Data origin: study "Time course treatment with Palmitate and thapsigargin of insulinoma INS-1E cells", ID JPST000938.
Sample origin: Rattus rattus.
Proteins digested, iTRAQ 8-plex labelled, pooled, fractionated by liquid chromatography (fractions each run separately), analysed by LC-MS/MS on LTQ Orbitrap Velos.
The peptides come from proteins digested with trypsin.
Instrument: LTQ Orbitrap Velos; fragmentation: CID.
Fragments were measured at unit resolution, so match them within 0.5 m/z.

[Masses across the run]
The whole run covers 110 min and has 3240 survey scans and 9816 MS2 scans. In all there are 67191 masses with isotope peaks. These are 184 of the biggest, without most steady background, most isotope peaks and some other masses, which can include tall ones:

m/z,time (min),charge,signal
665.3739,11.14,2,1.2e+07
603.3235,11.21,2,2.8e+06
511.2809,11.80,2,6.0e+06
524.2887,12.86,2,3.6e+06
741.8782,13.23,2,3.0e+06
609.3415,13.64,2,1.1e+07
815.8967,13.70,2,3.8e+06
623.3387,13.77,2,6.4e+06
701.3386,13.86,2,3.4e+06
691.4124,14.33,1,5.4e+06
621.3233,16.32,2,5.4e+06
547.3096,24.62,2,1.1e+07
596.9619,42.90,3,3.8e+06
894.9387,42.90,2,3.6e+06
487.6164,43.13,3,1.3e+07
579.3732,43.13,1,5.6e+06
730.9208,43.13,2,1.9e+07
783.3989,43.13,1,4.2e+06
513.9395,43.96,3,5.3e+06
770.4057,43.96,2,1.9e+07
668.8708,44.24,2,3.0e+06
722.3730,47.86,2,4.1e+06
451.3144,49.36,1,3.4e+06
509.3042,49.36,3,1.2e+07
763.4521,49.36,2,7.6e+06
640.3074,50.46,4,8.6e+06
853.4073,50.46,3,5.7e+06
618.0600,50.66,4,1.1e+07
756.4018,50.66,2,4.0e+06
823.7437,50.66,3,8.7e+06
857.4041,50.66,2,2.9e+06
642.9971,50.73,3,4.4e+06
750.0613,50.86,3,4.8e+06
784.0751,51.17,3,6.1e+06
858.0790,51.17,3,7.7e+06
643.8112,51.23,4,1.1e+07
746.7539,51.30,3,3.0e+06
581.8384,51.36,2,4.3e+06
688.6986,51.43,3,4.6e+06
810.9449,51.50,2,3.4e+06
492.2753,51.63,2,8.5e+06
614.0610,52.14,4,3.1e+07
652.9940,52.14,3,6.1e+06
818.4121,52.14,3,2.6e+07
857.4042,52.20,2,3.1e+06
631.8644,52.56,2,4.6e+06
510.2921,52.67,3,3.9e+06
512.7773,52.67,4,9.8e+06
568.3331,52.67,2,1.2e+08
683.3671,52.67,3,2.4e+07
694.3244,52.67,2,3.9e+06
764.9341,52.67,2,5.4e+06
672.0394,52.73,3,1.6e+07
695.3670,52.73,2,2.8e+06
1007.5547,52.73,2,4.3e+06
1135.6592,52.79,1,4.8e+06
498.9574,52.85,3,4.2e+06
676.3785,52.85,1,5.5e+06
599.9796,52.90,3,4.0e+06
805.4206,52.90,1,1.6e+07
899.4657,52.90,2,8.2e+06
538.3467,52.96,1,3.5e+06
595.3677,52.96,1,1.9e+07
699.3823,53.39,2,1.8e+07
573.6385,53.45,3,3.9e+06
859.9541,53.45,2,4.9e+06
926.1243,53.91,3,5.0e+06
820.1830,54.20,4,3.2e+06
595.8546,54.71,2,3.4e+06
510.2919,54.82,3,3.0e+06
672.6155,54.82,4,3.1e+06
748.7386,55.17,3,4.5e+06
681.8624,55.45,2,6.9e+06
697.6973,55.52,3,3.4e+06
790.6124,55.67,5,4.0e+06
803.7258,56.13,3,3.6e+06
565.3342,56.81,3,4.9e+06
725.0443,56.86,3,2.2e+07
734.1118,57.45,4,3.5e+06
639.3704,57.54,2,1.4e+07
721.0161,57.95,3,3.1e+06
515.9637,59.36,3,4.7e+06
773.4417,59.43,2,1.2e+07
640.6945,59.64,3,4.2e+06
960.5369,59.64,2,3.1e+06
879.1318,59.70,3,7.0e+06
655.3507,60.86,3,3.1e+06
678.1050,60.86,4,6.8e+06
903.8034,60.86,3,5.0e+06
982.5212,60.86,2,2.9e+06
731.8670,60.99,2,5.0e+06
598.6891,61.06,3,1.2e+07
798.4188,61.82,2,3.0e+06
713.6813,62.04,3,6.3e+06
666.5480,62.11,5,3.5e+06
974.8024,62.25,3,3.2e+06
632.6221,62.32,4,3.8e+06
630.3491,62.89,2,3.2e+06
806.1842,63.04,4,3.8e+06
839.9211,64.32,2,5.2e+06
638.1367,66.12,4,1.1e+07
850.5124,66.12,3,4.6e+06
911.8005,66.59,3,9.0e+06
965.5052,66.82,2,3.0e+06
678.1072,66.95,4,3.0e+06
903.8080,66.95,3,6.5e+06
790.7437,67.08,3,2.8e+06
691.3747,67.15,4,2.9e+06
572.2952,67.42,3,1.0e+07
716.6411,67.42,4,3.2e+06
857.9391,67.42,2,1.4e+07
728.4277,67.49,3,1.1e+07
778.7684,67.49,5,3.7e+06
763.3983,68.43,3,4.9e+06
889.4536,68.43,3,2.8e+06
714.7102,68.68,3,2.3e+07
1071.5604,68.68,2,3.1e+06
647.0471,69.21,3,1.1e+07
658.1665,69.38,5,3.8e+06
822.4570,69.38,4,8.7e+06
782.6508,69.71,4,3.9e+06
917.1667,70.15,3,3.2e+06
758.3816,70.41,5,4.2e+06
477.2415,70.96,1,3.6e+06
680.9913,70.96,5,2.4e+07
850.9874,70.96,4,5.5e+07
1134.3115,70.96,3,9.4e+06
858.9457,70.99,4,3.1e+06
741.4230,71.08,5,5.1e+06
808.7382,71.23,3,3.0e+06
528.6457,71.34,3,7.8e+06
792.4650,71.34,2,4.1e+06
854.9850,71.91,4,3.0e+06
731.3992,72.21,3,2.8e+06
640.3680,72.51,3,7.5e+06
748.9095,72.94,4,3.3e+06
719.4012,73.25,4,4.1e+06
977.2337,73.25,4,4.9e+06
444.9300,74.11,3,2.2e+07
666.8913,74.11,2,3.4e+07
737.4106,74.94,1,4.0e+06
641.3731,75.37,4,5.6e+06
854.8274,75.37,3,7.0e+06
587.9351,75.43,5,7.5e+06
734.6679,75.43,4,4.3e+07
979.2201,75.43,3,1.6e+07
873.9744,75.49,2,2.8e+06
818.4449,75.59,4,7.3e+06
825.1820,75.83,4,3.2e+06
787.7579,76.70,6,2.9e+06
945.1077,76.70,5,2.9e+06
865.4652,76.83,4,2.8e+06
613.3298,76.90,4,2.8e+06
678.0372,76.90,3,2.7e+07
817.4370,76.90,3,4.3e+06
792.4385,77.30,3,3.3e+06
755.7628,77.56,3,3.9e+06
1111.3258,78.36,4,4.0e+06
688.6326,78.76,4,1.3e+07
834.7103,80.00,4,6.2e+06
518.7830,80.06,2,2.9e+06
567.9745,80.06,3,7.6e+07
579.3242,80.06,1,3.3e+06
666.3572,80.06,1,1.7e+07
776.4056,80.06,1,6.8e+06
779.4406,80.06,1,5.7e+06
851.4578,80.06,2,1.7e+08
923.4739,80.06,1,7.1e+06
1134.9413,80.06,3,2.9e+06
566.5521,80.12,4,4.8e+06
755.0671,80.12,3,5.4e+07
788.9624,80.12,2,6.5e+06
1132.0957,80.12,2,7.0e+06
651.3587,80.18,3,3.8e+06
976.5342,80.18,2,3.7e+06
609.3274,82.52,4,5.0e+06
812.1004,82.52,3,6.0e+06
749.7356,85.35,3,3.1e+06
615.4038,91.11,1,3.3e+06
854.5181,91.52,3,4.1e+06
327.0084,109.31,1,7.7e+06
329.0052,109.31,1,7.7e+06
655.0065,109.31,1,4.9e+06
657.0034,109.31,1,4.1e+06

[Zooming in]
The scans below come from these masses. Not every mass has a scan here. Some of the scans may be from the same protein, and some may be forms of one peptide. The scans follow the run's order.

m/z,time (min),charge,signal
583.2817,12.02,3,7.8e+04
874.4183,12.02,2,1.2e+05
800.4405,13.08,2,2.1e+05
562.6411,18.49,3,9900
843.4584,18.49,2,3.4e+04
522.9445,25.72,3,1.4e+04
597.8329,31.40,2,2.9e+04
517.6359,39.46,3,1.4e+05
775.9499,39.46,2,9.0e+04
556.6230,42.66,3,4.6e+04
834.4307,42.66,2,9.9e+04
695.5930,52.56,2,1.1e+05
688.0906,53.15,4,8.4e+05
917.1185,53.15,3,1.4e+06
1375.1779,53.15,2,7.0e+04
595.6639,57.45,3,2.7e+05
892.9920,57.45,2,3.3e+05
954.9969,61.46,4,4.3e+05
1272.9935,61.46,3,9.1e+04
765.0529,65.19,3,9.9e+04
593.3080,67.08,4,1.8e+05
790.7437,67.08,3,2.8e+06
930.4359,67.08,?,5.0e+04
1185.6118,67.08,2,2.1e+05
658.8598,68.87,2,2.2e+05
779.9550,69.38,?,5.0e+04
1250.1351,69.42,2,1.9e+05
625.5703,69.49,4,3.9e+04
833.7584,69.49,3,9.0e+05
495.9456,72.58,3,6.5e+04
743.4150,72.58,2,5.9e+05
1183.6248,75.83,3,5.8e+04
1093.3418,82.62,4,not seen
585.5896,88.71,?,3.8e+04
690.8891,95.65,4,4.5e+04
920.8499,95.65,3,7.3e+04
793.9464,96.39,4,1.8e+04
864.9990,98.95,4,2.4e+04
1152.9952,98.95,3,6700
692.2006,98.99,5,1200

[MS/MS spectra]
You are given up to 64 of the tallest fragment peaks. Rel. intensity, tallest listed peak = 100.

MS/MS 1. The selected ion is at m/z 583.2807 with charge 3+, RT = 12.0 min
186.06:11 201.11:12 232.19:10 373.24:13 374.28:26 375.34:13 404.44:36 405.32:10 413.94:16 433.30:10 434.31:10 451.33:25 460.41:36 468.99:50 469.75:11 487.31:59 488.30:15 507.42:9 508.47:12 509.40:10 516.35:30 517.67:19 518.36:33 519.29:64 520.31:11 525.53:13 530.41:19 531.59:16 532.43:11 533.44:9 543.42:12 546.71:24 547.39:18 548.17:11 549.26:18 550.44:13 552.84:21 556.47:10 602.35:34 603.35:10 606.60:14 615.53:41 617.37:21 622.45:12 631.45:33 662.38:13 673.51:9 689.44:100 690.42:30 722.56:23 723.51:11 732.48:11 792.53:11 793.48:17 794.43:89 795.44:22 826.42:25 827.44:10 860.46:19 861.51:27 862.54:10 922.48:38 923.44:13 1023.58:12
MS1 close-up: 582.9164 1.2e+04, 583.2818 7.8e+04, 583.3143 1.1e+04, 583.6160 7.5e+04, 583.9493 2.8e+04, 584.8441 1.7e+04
Annotation:
374.28 y3
487.31 y4
602.35 y5
689.44 y6
826.42 y7
413.94 y7 2+
615.53 y10 2+
404.44 b1
519.29 b2
794.43 b4
922.48 b5
530.41 b6 2+
631.45 b8 2+
622.45 b8-H2O 2+
405.32 b1 isotope
488.30 y4 isotope
520.31 b2 isotope
603.35 y5 isotope
690.42 y6 isotope
795.44 b4 isotope
827.44 y7 isotope
923.44 b5 isotope
Candidates:
* [+304.2054]-VDC[+57.0215]DQHSDIAQR - high, 99%

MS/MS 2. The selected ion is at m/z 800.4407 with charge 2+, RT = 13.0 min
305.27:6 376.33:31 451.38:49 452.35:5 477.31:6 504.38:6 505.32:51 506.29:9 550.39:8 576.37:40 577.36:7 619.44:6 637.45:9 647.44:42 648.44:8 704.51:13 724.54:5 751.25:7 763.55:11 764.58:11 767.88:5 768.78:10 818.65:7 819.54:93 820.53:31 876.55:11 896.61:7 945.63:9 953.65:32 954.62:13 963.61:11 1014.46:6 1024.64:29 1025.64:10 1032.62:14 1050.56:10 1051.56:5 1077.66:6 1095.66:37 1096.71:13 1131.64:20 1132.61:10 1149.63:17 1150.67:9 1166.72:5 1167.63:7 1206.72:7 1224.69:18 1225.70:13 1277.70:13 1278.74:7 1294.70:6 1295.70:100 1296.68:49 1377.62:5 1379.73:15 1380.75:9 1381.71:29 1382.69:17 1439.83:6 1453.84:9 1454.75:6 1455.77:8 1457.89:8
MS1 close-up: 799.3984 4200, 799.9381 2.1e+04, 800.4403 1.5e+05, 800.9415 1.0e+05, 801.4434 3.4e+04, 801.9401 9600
Annotation:
451.38 y1
550.39 y2
637.45 y3
724.54 y4
896.61 y6
953.65 y7
1024.64 y8
1095.66 y9
1224.69 y10
376.33 b1
505.32 b2
576.37 b3
647.44 b4
704.51 b5
819.54 b6
876.55 b7
963.61 b8
1050.56 b9
1149.63 b10
763.55 y5-H2O
1077.66 y9-H2O
1206.72 y10-H2O
1032.62 b9-H2O
1131.64 b10-H2O
452.35 y1 isotope
506.29 b2 isotope
577.36 b3 isotope
648.44 b4 isotope
820.53 b6 isotope
954.62 y7 isotope
1025.64 y8 isotope
1051.56 b9 isotope
1096.71 y9 isotope
1132.61 b10-H2O isotope
1150.67 b10 isotope
1225.70 y10 isotope
Candidates:
* [+304.2054]-AEAAGDGSSVK[+304.2054] - high, 99%

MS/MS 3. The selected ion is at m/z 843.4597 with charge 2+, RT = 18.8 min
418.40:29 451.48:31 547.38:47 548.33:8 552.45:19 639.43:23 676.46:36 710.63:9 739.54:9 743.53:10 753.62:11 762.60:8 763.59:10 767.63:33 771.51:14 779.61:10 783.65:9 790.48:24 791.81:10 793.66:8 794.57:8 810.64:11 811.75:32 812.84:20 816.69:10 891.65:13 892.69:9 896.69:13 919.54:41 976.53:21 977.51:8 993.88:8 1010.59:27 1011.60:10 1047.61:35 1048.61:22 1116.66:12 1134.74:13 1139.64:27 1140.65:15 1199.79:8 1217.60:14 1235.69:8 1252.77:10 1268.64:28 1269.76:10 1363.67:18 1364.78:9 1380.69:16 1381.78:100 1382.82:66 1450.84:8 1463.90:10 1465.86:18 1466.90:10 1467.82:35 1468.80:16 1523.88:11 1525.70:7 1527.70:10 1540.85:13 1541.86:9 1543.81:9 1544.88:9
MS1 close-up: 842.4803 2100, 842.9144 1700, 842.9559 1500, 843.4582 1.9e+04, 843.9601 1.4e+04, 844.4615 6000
Annotation:
451.48 y1
552.45 y2
639.43 y3
710.63 y4
767.63 y5
896.69 y6
1010.59 y7
1139.64 y8
1268.64 y9
418.40 b1
547.38 b2
676.46 b3
790.48 b4
919.54 b5
976.53 b6
1047.61 b7
1134.74 b8
1235.69 b9
1116.66 b8-H2O
1217.60 b9-H2O
548.33 b2 isotope
977.51 b6 isotope
1011.60 y7 isotope
1048.61 b7 isotope
1140.65 y8 isotope
1269.76 y9 isotope
Candidates:
* [+304.2054]-LEENEGASTK[+304.2054] - high, 99%

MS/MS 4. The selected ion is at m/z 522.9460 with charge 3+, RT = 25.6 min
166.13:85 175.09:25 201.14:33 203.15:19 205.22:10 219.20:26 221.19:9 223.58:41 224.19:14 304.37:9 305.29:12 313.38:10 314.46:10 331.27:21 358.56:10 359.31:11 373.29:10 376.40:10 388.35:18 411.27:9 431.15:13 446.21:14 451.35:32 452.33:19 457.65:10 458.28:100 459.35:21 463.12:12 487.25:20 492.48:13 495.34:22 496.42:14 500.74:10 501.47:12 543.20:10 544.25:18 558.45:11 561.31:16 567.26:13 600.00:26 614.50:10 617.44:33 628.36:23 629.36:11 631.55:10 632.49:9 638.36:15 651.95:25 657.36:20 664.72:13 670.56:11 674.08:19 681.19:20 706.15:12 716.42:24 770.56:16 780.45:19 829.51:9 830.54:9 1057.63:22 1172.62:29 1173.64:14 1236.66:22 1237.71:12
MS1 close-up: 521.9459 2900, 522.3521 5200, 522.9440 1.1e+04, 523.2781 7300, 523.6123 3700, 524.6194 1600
Annotation:
175.09 y1
331.27 y2
166.13 y2 2+
446.21 y3
223.58 y3 2+
561.31 y4
500.74 y8 2+
558.45 y9 2+
567.26 b2
780.45 b4
1236.66 b8
544.25 y4-NH3
657.36 y5-NH3
1237.71 b8 isotope
Candidates:
* [+304.2054]-M[+15.9949]DNVLIDDRR - high, 99%

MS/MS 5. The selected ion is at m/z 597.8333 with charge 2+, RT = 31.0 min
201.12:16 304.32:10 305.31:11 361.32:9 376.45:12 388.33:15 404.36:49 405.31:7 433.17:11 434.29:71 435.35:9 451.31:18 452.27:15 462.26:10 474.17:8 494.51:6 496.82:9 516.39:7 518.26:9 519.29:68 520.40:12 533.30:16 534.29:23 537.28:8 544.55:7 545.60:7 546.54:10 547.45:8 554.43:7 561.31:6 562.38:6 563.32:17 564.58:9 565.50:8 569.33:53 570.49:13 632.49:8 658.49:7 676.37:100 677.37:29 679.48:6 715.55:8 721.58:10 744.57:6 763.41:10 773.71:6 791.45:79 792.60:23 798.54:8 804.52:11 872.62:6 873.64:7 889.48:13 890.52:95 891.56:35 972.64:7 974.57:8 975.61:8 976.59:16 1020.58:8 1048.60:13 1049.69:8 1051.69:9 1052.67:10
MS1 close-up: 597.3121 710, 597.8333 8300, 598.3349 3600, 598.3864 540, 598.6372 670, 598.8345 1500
Annotation:
304.32 y2
462.26 y4
563.32 y5
676.37 y6
791.45 y7
404.36 b1
519.29 b2
632.49 b3
804.52 b5
1020.58 b7
658.49 y6-H2O
715.55 b4-H2O
873.64 b6-H2O
376.45 a1
405.31 b1 isotope
520.40 b2 isotope
677.37 y6 isotope
792.60 y7 isotope
Candidates:
* [+304.2054]-VDLTASER - high, 99%

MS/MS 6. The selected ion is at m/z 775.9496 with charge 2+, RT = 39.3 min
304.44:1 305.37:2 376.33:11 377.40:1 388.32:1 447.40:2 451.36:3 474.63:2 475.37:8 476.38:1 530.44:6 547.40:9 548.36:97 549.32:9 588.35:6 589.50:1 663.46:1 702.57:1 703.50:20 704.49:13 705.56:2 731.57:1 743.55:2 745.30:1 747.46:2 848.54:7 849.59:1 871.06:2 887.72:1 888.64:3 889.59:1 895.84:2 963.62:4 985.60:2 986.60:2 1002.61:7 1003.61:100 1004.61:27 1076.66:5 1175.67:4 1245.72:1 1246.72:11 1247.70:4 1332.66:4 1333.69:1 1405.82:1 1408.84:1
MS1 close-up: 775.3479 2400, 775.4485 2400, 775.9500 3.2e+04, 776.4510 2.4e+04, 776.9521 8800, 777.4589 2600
Annotation:
451.36 y1
548.36 y2
663.46 y3
848.54 y5
963.62 y6
1076.66 y7
1175.67 y8
376.33 b1
475.37 b2
703.50 b4
888.64 b6
1003.61 b7
530.44 y2-H2O
985.60 b7-H2O
447.40 a2
377.40 b1 isotope
476.38 b2 isotope
549.32 y2 isotope
849.59 y5 isotope
889.59 b6 isotope
1004.61 b7 isotope
Candidates:
* [+304.2054]-AVLDANDPK[+304.2054] - high, 99%

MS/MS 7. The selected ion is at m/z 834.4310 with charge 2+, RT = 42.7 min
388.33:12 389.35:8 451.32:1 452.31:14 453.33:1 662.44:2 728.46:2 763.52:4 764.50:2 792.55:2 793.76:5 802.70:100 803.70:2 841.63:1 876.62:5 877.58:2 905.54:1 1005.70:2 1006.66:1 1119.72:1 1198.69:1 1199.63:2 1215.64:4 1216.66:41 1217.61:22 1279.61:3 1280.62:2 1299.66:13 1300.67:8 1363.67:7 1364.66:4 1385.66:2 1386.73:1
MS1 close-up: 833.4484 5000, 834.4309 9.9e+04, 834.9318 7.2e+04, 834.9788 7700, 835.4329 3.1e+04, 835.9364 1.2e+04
Annotation:
389.35 y3
662.44 y6
763.52 y7
876.62 y8
1216.66 y11
452.31 b1
905.54 b5
1279.61 b9
1198.69 y11-H2O
1363.67 b10-NH3
453.33 b1 isotope
1217.61 y11 isotope
1280.62 b9 isotope
1364.66 b10-NH3 isotope
Candidates:
* [+304.2054]-M[+15.9949]PNEITSADTIR - high, 99%

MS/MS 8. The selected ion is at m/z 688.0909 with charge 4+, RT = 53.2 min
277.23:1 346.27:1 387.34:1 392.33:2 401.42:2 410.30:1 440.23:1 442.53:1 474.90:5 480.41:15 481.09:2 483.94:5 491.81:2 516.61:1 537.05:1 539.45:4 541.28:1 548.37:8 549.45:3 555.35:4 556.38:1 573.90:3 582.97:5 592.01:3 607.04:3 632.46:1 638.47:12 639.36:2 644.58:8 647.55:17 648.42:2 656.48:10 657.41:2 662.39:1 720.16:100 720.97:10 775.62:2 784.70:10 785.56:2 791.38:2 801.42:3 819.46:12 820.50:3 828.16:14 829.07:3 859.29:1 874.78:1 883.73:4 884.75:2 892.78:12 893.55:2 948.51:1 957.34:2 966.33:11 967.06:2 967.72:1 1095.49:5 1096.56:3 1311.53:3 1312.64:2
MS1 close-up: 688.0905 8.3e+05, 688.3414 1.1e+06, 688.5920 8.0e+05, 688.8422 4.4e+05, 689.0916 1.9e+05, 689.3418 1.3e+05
Annotation:
491.81 y5 2+
607.04 y7 2+
720.16 y9 2+
480.41 y9 3+
784.70 y10 2+
828.16 y11 2+
892.78 y12 2+
644.58 y13 3+
555.35 b2
819.46 b4
1095.49 b6
548.37 b6 2+
1311.53 b8
775.62 y10-H2O 2+
801.42 b4-H2O
647.55 b8-H2O 2+
638.47 b3-H2O or y13-H2O 3+
656.48 b3 or b8 2+
966.33 y13 2+ or b5
556.38 b2 isotope
820.50 b4 isotope
1096.56 b6 isotope
1312.64 b8 isotope
Candidates:
* [+304.2054]-SYTYM[+15.9949]ESEPEDDVYLK[+304.2054]R - high, 99%

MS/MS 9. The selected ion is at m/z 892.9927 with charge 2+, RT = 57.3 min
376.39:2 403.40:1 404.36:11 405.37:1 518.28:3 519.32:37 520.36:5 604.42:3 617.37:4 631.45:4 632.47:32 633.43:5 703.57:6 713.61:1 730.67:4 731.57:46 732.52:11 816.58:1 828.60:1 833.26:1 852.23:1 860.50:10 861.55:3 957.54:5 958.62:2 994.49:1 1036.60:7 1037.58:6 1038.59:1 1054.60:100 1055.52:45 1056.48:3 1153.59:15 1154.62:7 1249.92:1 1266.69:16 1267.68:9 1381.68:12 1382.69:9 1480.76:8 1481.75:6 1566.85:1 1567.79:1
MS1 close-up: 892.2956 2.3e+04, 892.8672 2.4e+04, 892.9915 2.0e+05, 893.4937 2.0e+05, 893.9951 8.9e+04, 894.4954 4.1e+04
Annotation:
617.37 y6
860.50 y9
957.54 y10
1054.60 y11
1153.59 y12
1266.69 y13
1381.68 y14
404.36 b1
519.32 b2
632.47 b3
731.57 b4
828.60 b5
1036.60 y11-H2O
1480.76 b13-NH3
376.39 a1
604.42 a3
703.57 a4
405.37 b1 isotope
520.36 b2 isotope
633.43 b3 isotope
732.52 b4 isotope
861.55 y9 isotope
958.62 y10 isotope
1055.52 y11 isotope
1154.62 y12 isotope
1267.68 y13 isotope
1382.69 y14 isotope
1481.75 b13-NH3 isotope
Candidates:
* [+304.2054]-VDIVPPGGENAGSLR - high, 99%

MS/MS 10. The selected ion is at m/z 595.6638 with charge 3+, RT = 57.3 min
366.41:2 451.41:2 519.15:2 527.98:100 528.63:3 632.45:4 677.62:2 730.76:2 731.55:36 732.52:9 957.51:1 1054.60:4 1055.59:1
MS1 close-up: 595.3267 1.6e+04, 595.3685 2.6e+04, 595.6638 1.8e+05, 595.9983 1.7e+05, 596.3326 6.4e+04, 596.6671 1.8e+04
The same neutral mass as scan 9, in a different charge state and at about the same time. Shared peaks include that scan's b3, b4, y10 and y11.
Annotation:
957.51 y10
1054.60 y11
527.98 y11 2+
632.45 b3
731.55 b4
732.52 b4 isotope
1055.59 y11 isotope
Candidates:
* [+304.2054]-VDIVPPGGENAGSLR - fairly high, 90%

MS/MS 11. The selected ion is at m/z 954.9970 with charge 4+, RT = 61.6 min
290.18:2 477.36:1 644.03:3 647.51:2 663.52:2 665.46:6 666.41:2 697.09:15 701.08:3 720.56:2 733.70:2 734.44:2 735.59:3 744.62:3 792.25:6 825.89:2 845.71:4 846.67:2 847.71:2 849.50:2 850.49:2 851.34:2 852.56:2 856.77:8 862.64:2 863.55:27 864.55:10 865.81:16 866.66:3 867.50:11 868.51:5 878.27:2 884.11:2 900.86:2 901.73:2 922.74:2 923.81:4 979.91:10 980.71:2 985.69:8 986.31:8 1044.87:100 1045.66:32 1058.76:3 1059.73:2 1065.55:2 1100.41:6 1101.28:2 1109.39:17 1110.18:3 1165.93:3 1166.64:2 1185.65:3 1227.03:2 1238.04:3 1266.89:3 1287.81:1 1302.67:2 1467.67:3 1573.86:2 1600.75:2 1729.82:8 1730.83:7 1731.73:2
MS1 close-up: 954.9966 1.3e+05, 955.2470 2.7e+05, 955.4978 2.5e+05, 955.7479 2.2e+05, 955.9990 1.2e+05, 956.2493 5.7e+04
Annotation:
1044.87 y19 2+
697.09 y19 3+
1109.39 y20 2+
1165.93 y21 2+
1238.04 y23 2+
878.27 y25 3+
985.69 y28 3+
477.36 b2
665.46 b4
863.55 b6
1185.65 b9
1729.82 b15
865.81 b15 2+
867.50 y7-NH3
979.91 y28-H2O 3+ or y28-NH3 3+
666.41 b4 isotope
864.55 b6 isotope
868.51 y7-NH3 isotope
1730.83 b15 isotope
Candidates:
* [+304.2054]-TASTPTPPQTGGSLEPQPNGESPQVAVIIRPDDR - fairly high, 90%

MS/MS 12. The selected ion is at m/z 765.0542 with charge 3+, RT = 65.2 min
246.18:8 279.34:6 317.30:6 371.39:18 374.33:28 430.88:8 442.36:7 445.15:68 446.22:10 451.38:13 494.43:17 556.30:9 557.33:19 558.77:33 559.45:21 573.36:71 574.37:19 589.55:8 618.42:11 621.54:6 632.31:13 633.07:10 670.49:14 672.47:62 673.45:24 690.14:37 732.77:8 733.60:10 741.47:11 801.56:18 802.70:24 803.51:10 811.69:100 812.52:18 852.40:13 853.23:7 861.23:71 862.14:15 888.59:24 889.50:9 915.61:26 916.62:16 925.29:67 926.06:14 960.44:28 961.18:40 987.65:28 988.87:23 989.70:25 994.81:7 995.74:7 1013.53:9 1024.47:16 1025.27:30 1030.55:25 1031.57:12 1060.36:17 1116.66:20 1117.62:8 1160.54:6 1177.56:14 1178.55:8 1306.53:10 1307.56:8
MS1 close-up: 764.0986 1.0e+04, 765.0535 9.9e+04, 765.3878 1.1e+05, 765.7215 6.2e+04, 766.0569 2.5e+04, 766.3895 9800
Annotation:
246.18 y2
317.30 y3
374.33 y4
573.36 y6
672.47 y7
801.56 y8
915.61 y9
1030.55 y10
1177.56 y11
589.55 y11 2+
1306.53 y12
442.36 b1
557.33 b2
279.34 b2 2+
670.49 b3
741.47 b4
371.39 b4 2+
888.59 b5
987.65 b6
494.43 b6 2+
1116.66 b7
558.77 b7 2+
632.31 b8 2+
690.14 b9 2+
811.69 b11 2+
861.23 b12 2+
925.29 b13 2+
960.44 b14 2+
1024.47 b16 2+
1060.36 b17 2+
1013.53 y10-NH3
1160.54 y11-NH3
802.70 b11-H2O 2+
445.15 b5 2+ or y5
574.37 y6 isotope
673.45 y7 isotope
889.50 b5 isotope
916.62 y9 isotope
1031.57 y10 isotope
1117.62 b7 isotope
1178.55 y11 isotope
1307.56 y12 isotope
Candidates:
* [+304.2054]-HDIAFVEFDNEVQAGAAR - high, 99%

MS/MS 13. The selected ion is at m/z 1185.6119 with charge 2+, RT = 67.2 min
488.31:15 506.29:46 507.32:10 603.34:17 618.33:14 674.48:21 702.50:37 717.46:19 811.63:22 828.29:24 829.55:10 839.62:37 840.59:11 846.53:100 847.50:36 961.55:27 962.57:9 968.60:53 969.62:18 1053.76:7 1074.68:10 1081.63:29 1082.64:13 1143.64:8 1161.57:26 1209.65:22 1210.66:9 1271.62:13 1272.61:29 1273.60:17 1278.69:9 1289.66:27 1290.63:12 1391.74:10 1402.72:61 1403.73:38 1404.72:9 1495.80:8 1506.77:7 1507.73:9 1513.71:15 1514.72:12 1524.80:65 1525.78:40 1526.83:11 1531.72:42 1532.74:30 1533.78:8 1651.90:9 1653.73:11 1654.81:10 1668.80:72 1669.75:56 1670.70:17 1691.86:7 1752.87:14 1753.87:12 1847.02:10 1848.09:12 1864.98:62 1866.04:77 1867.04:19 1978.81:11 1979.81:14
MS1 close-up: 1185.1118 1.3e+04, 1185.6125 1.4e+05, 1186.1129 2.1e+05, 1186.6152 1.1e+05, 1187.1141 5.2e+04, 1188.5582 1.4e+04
Annotation:
618.33 y5
717.46 y6
846.53 y7
961.55 y8
1074.68 y9
1161.57 y10
1289.66 y11
1402.72 y12
1531.72 y13
1668.80 y14
1864.98 y16
506.29 b2
603.34 b3
702.50 b4
839.62 b5
968.60 b6
1081.63 b7
1209.65 b8
1524.80 b11
1653.73 b12
1752.87 b13
1143.64 y10-H2O
1271.62 y11-H2O
1272.61 y11-NH3
1513.71 y13-H2O
1651.90 y14-NH3
1847.02 y16-H2O
488.31 b2-H2O
1278.69 b9-H2O
1391.74 b10-H2O
1506.77 b11-H2O
1507.73 b11-NH3
674.48 a4
1053.76 a7
507.32 b2 isotope
840.59 b5 isotope
847.50 y7 isotope
962.57 y8 isotope
969.62 b6 isotope
1082.64 b7 isotope
1210.66 b8 isotope
1273.60 y11-NH3 isotope
1290.63 y11 isotope
1403.73 y12 isotope
1525.78 b11 isotope
1532.74 y13 isotope
1654.81 b12 isotope
1669.75 y14 isotope
1753.87 b13 isotope
1848.09 y16-H2O isotope
1866.04 y16 isotope
Candidates:
* [+304.2054]-SNPVHEIQSLDEVTNLDR - high, 99%

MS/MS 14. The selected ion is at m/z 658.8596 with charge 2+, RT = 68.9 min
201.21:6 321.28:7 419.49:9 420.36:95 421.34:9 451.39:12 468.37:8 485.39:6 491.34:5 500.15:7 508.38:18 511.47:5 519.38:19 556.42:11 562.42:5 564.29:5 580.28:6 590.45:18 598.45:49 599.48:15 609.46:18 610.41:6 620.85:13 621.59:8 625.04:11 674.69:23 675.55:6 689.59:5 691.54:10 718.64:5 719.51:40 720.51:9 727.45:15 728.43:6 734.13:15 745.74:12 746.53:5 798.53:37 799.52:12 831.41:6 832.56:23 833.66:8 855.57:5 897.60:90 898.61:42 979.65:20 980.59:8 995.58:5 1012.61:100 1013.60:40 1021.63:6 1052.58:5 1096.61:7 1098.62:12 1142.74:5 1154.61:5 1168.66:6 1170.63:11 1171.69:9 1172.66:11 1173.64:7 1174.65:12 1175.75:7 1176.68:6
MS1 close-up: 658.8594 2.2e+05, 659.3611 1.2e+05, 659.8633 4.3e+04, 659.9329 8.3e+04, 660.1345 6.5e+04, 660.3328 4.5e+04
Annotation:
485.39 y3
598.45 y4
727.45 y5
798.53 y6
897.60 y7
420.36 b1
519.38 b2
590.45 b3
719.51 b4
832.56 b5
979.65 b6
1142.74 b7
321.28 y2-NH3
468.37 y3-NH3
491.34 a2
562.42 a3
691.54 a4
421.34 b1 isotope
599.48 y4 isotope
720.51 b4 isotope
728.43 y5 isotope
799.52 y6 isotope
833.66 b5 isotope
898.61 y7 isotope
980.59 b6 isotope
Candidates:
* [+304.2054]-DVAELFYR - high, 99%

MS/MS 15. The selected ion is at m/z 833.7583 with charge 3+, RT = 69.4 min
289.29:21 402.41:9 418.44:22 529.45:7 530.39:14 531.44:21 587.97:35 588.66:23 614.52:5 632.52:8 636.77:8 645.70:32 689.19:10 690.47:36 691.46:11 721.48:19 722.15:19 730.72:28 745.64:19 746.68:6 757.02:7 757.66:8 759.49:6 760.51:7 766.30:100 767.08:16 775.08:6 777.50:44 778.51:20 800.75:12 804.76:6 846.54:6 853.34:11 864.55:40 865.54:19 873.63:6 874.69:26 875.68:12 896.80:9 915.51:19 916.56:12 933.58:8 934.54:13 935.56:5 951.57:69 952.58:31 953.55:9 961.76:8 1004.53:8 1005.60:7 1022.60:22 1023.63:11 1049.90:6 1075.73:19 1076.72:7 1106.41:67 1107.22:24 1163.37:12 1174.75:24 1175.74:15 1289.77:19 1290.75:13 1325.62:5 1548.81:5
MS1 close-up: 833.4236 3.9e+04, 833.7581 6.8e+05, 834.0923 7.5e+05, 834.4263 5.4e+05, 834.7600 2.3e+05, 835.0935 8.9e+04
Annotation:
289.29 y2
402.41 y3
530.39 y4
690.47 y5
777.50 y6
864.55 y7
951.57 y8
1022.60 y9
1325.62 y12
418.44 b1
531.44 b2
632.52 b3
745.64 b4
874.69 b5
961.76 b6
1075.73 b7
1174.75 b8
587.97 b8 2+
1289.77 b9
645.70 b9 2+
689.19 b10 2+
775.08 b12 2+
1049.90 b17 2+
1106.41 b18 2+
1163.37 b19 2+
759.49 y6-H2O
760.51 y6-NH3
846.54 y7-H2O
933.58 y8-H2O
1004.53 y9-H2O
614.52 b3-H2O
730.72 b11-H2O 2+
766.30 b12-H2O 2+
853.34 b14-H2O 2+
896.80 b15-H2O 2+
934.54 y17 2+ or y8-NH3
691.46 y5 isotope
746.68 b4 isotope
778.51 y6 isotope
865.54 y7 isotope
875.68 b5 isotope
952.58 y8 isotope
1023.63 y9 isotope
1076.72 b7 isotope
1175.74 b8 isotope
1290.75 b9 isotope
Candidates:
* [+304.2054]-ILTLESNVDSTASSSC[+57.0215]QINR - high, 99%

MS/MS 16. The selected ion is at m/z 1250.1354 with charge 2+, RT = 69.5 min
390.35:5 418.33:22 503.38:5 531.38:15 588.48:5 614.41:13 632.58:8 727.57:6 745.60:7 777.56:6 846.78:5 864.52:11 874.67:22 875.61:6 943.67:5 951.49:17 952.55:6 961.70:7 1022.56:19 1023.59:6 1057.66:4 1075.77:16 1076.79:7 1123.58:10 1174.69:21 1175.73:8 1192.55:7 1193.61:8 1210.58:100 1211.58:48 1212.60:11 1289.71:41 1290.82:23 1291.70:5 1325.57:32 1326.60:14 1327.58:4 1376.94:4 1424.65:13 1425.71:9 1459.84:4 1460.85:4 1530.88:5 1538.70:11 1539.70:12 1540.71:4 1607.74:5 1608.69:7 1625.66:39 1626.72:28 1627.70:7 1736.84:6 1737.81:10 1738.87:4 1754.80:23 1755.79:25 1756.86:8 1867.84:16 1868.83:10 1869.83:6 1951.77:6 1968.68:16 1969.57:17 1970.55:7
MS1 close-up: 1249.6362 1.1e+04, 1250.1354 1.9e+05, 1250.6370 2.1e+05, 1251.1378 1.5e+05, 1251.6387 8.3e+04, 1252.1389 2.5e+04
The same neutral mass as scan 15, at another charge and at about the same time. Shared peaks include scan 15's b7, b8, b9, y6, y7, y8, y9 and y12.
Annotation:
777.56 y6
864.52 y7
951.49 y8
1022.56 y9
1123.58 y10
1210.58 y11
1325.57 y12
1424.65 y13
1538.70 y14
1625.66 y15
1754.80 y16
1867.84 y17
418.33 b1
531.38 b2
632.58 b3
745.60 b4
874.67 b5
961.70 b6
1075.77 b7
1174.69 b8
1289.71 b9
1376.94 b10
1192.55 y11-H2O
1193.61 y11-NH3
1607.74 y15-H2O
1608.69 y15-NH3
1736.84 y16-H2O
1737.81 y16-NH3
1951.77 y18-NH3
614.41 b3-H2O
727.57 b4-H2O
943.67 b6-H2O
1057.66 b7-H2O
1459.84 b11-H2O
1460.85 b11-NH3
1530.88 b12-H2O
390.35 a1
503.38 a2
875.61 b5 isotope
952.55 y8 isotope
1023.59 y9 isotope
1076.79 b7 isotope
1175.73 b8 isotope
1211.58 y11 isotope
1290.82 b9 isotope
1326.60 y12 isotope
1425.71 y13 isotope
1539.70 y14 isotope
1626.72 y15 isotope
1738.87 y16-NH3 isotope
1755.79 y16 isotope
1868.83 y17 isotope
Candidates:
* [+304.2054]-ILTLESNVDSTASSSC[+57.0215]QINR - high, 99%

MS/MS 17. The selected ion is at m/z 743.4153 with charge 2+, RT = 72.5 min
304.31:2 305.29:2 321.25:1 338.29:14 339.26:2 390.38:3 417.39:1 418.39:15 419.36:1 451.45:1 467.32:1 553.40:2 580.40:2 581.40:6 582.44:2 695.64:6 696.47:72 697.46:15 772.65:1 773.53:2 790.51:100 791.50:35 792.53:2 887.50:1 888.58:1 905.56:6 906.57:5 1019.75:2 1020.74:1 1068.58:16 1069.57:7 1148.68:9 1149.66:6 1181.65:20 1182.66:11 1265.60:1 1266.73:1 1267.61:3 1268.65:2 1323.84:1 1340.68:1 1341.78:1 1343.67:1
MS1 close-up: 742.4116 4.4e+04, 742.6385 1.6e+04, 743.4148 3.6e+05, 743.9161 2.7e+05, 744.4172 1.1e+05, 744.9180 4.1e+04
Annotation:
338.29 y2
467.32 y3
580.40 y4
790.51 y6
905.56 y7
1068.58 y8
418.39 b1
581.40 b2
696.47 b3
906.57 b5
1019.75 b6
1148.68 b7
773.53 y6-NH3
390.38 a1
553.40 a2
419.36 b1 isotope
582.44 b2 isotope
697.46 b3 isotope
791.50 y6 isotope
1020.74 b6 isotope
1069.57 y8 isotope
1149.66 b7 isotope
Candidates:
* [+304.2054]-LYDPLLEYR - high, 99%

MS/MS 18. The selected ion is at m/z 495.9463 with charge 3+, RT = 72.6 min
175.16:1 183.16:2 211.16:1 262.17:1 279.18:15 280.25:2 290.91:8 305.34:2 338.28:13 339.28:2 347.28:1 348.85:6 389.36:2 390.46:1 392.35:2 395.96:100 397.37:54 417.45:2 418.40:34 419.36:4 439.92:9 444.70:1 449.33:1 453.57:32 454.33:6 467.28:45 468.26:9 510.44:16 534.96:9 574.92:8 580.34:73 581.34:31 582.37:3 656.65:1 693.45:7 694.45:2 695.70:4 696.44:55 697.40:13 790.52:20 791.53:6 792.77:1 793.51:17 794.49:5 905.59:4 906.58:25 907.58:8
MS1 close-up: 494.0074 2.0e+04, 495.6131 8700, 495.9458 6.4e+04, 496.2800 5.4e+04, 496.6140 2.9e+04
Same neutral mass as scan 17, in a different charge state and at about the same time. The peaks in common include that scan's b1, b3, b5, y2, y3, y4, y6 and y7.
Annotation:
338.28 y2
467.28 y3
580.34 y4
290.91 y4 2+
693.45 y5
790.52 y6
395.96 y6 2+
905.59 y7
453.57 y7 2+
534.96 y8 2+
418.40 b1
696.44 b3
348.85 b3 2+
793.51 b4
397.37 b4 2+
906.58 b5
510.44 b6 2+
574.92 b7 2+
419.36 b1 isotope
468.26 y3 isotope
694.45 y5 isotope
697.40 b3 isotope
791.53 y6 isotope
794.49 b4 isotope
907.58 b5 isotope
Candidates:
* [+304.2054]-LYDPLLEYR - high, 99%

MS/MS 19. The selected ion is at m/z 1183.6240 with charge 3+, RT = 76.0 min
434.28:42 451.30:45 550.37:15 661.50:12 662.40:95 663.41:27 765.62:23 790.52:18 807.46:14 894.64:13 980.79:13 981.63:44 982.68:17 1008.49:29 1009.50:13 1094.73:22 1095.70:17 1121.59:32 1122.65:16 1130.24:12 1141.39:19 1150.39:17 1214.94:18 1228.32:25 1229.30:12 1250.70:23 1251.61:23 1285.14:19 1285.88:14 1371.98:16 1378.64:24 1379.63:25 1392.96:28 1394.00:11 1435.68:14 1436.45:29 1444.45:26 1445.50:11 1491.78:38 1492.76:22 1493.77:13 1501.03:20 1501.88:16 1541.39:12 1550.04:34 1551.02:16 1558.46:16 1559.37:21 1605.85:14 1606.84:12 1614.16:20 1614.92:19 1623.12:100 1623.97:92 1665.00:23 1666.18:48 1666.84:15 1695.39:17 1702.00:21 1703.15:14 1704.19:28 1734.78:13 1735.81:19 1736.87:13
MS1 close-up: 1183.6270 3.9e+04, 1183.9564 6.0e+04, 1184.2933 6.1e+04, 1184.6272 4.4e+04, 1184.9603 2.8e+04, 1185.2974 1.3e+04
Annotation: none made
Candidates: unidentified

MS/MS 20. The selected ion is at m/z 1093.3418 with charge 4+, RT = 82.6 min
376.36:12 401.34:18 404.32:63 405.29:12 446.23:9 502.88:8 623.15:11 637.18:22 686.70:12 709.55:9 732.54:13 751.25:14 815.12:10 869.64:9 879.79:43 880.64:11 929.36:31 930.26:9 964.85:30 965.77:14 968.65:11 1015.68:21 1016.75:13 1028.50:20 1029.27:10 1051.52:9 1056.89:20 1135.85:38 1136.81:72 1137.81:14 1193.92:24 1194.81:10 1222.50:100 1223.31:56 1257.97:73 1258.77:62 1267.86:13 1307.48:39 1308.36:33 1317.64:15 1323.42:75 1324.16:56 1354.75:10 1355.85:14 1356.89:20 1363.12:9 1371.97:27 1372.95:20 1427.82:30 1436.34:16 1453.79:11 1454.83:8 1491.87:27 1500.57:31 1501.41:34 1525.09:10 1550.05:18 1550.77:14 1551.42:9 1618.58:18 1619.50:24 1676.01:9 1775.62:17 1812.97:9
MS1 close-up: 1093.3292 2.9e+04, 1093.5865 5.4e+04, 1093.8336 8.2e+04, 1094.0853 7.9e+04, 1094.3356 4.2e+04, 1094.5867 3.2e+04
Annotation:
401.34 y3
1015.68 y8
1028.50 y18 2+
1193.92 y21 2+
1222.50 y22 2+
1257.97 y23 2+
1307.48 y24 2+
1500.57 y27 2+
1550.05 y28 2+
1618.58 y29 2+
1323.42 y36 3+
404.32 b1
709.55 b4
1135.85 b8
637.18 b9 2+
686.70 b10 2+
751.25 b11 2+
879.79 b13 2+
929.36 b14 2+
964.85 b15 2+
1324.16 b34 3+
376.36 a1
815.12 b12 2+ or y22 3+
1371.97 b10 or y25 2+
405.29 b1 isotope
1016.75 y8 isotope
Candidates:
* [+304.2054]-VPAHISLLHVEQEVAGDDTPALQSVLESDTIREDLLR - fairly high, 90%

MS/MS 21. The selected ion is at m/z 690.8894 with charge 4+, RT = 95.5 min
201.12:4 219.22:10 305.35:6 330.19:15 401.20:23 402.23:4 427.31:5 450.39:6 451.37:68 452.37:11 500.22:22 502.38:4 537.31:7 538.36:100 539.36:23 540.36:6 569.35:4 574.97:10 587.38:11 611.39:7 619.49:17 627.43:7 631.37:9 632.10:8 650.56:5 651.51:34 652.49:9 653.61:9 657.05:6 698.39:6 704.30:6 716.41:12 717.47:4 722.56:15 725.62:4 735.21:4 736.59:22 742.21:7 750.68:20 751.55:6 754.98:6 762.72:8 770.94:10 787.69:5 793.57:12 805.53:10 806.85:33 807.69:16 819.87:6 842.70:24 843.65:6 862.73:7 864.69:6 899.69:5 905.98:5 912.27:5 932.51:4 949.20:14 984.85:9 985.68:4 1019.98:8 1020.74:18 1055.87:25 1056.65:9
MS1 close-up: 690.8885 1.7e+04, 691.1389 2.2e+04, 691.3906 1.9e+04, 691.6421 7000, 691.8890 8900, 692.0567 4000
Annotation:
451.37 y1
538.36 y2
651.51 y3
722.56 y4
793.57 y5
864.69 y6
1020.74 y8
574.97 y10 2+
631.37 y11 2+
762.72 y13 2+
330.19 b3
401.20 b4
500.22 b5
587.38 b6
805.53 b8
619.49 b9 2+
750.68 b11 2+
806.85 b12 2+
842.70 b13 2+
899.69 b15 2+
949.20 b16 2+
984.85 b17 2+
1055.87 b19 2+
569.35 b6-H2O
716.41 b7-H2O
402.23 b4 isotope
452.37 y1 isotope
539.36 y2 isotope
652.49 y3 isotope
717.47 b7-H2O isotope
Candidates:
* [+42.0106]-TDAAVSFAK[+304.2054]DFLAGGVAAAISK[+304.2054] - high, 99%

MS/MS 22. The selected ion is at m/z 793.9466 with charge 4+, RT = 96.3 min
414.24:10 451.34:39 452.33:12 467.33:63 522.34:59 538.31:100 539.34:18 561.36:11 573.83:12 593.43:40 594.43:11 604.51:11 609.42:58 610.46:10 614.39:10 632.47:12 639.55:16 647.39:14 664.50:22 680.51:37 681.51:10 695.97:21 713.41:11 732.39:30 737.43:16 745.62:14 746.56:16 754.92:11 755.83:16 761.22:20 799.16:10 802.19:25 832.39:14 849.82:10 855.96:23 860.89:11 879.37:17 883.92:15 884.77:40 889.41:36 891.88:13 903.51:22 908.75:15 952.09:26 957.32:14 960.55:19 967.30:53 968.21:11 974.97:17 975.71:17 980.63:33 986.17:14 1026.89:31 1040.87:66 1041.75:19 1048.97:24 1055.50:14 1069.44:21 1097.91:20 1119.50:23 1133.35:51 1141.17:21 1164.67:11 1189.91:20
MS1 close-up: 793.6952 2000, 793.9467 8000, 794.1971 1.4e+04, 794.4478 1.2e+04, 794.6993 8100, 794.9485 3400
Annotation: none made
Candidates: none found

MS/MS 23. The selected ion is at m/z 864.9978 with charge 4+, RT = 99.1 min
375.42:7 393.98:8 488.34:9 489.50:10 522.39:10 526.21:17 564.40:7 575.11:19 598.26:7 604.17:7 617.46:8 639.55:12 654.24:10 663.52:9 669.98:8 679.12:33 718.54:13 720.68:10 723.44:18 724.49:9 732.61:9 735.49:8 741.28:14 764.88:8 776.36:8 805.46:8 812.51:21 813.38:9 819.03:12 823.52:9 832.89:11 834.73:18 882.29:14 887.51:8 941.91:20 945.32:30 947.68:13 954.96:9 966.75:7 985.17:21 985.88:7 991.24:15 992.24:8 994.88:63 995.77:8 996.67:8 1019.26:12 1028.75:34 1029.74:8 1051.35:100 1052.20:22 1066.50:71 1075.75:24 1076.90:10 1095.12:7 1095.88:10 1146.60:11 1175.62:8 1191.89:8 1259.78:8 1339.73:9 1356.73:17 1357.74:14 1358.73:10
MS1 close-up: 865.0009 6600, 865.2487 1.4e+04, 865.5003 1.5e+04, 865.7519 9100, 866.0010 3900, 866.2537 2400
Annotation:
375.42 y3
488.34 y4
718.54 y6
1075.75 y9
1146.60 y10
1259.78 y11
1356.73 y12
679.12 y12 2+
735.49 y13 2+
489.50 b2
575.11 b5 2+
887.51 b11 2+
945.32 b12 2+
994.88 b13 2+
1051.35 b14 2+
1191.89 b17 2+
1339.73 y12-NH3
985.88 b13-H2O 2+
617.46 y5 or b3
1076.90 y9 isotope
1357.74 y12 isotope
Candidates:
* [+304.2054]-LAQK[+304.2054]VPTANLEDVLPLAEDLTEILSR - high, 99%

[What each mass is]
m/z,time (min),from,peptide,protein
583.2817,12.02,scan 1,[+304.2054]-VDC[+57.0215]DQHSDIAQR,Erp44
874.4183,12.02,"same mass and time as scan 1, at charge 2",[+304.2054]-VDC[+57.0215]DQHSDIAQR,Erp44
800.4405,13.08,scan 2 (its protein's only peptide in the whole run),[+304.2054]-AEAAGDGSSVK[+304.2054],Atad2 (rests on one peptide)
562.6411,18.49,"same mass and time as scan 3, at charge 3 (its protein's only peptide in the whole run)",[+304.2054]-LEENEGASTK[+304.2054],Uba2 (rests on one peptide)
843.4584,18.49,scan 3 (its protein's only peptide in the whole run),[+304.2054]-LEENEGASTK[+304.2054],Uba2 (rests on one peptide)
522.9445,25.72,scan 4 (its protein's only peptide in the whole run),[+304.2054]-M[+15.9949]DNVLIDDRR,Ppil4 (rests on one peptide)
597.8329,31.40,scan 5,[+304.2054]-VDLTASER,Gprin1
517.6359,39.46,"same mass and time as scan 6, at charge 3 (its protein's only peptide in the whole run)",[+304.2054]-AVLDANDPK[+304.2054],Nsdhl (rests on one peptide)
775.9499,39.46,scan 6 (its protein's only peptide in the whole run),[+304.2054]-AVLDANDPK[+304.2054],Nsdhl (rests on one peptide)
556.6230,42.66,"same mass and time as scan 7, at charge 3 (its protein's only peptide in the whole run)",[+304.2054]-M[+15.9949]PNEITSADTIR,Etl4 (rests on one peptide)
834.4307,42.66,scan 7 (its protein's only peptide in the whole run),[+304.2054]-M[+15.9949]PNEITSADTIR,Etl4 (rests on one peptide)
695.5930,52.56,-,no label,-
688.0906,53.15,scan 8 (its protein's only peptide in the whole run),[+304.2054]-SYTYM[+15.9949]ESEPEDDVYLK[+304.2054]R,Mrpl1 (rests on one peptide)
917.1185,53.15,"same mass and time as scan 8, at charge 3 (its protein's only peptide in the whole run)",[+304.2054]-SYTYM[+15.9949]ESEPEDDVYLK[+304.2054]R,Mrpl1 (rests on one peptide)
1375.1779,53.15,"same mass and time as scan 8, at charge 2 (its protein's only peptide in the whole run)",[+304.2054]-SYTYM[+15.9949]ESEPEDDVYLK[+304.2054]R,Mrpl1 (rests on one peptide)
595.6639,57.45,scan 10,[+304.2054]-VDIVPPGGENAGSLR,Gprin1
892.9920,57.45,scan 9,[+304.2054]-VDIVPPGGENAGSLR,Gprin1
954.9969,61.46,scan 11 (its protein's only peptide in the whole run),[+304.2054]-TASTPTPPQTGGSLEPQPNGESPQVAVIIRPDDR,Eif4g1 (rests on one peptide)
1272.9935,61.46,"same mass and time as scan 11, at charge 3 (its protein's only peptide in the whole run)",[+304.2054]-TASTPTPPQTGGSLEPQPNGESPQVAVIIRPDDR,Eif4g1 (rests on one peptide)
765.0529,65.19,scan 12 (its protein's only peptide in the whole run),[+304.2054]-HDIAFVEFDNEVQAGAAR,Snrpa (rests on one peptide)
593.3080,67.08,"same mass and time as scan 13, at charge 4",[+304.2054]-SNPVHEIQSLDEVTNLDR,Erp44
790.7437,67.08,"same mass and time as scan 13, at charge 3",[+304.2054]-SNPVHEIQSLDEVTNLDR,Erp44
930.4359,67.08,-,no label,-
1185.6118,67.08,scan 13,[+304.2054]-SNPVHEIQSLDEVTNLDR,Erp44
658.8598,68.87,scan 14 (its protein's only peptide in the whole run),[+304.2054]-DVAELFYR,Ap4m1 (rests on one peptide)
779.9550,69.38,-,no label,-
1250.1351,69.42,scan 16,[+304.2054]-ILTLESNVDSTASSSC[+57.0215]QINR,Strn
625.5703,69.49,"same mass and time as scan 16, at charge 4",[+304.2054]-ILTLESNVDSTASSSC[+57.0215]QINR,Strn
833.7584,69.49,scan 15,[+304.2054]-ILTLESNVDSTASSSC[+57.0215]QINR,Strn
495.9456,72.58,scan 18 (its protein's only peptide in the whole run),[+304.2054]-LYDPLLEYR,Mtmr2 (rests on one peptide)
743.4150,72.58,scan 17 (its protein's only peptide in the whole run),[+304.2054]-LYDPLLEYR,Mtmr2 (rests on one peptide)
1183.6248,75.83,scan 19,no label,-
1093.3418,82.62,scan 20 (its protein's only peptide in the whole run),[+304.2054]-VPAHISLLHVEQEVAGDDTPALQSVLESDTIREDLLR,Abcf3 (rests on one peptide)
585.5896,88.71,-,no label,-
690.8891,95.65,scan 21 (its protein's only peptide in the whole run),[+42.0106]-TDAAVSFAK[+304.2054]DFLAGGVAAAISK[+304.2054],Slc25a5 (rests on one peptide)
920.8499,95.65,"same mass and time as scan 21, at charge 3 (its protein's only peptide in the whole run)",[+42.0106]-TDAAVSFAK[+304.2054]DFLAGGVAAAISK[+304.2054],Slc25a5 (rests on one peptide)
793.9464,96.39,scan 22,no label,-
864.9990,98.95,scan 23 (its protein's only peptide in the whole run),[+304.2054]-LAQK[+304.2054]VPTANLEDVLPLAEDLTEILSR,Gc (rests on one peptide)
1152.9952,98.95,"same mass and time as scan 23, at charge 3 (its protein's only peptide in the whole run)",[+304.2054]-LAQK[+304.2054]VPTANLEDVLPLAEDLTEILSR,Gc (rests on one peptide)
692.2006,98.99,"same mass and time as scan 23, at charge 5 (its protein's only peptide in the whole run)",[+304.2054]-LAQK[+304.2054]VPTANLEDVLPLAEDLTEILSR,Gc (rests on one peptide)

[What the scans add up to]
- Scans 1 and 13: 2 peptides of Endoplasmic reticulum resident protein 44 (Erp44, A6KJF6, Rattus norvegicus). These scans cover residues 90-101 and 141-158 of its 406 residues.
- Scans 5, 9 and 10: 2 peptides of G protein-regulated inducer of neurite outgrowth 1 (Gprin1, A0A8I6AJM0, Rattus norvegicus). These scans cover residues 172-186 and 510-517 of its 914 residues.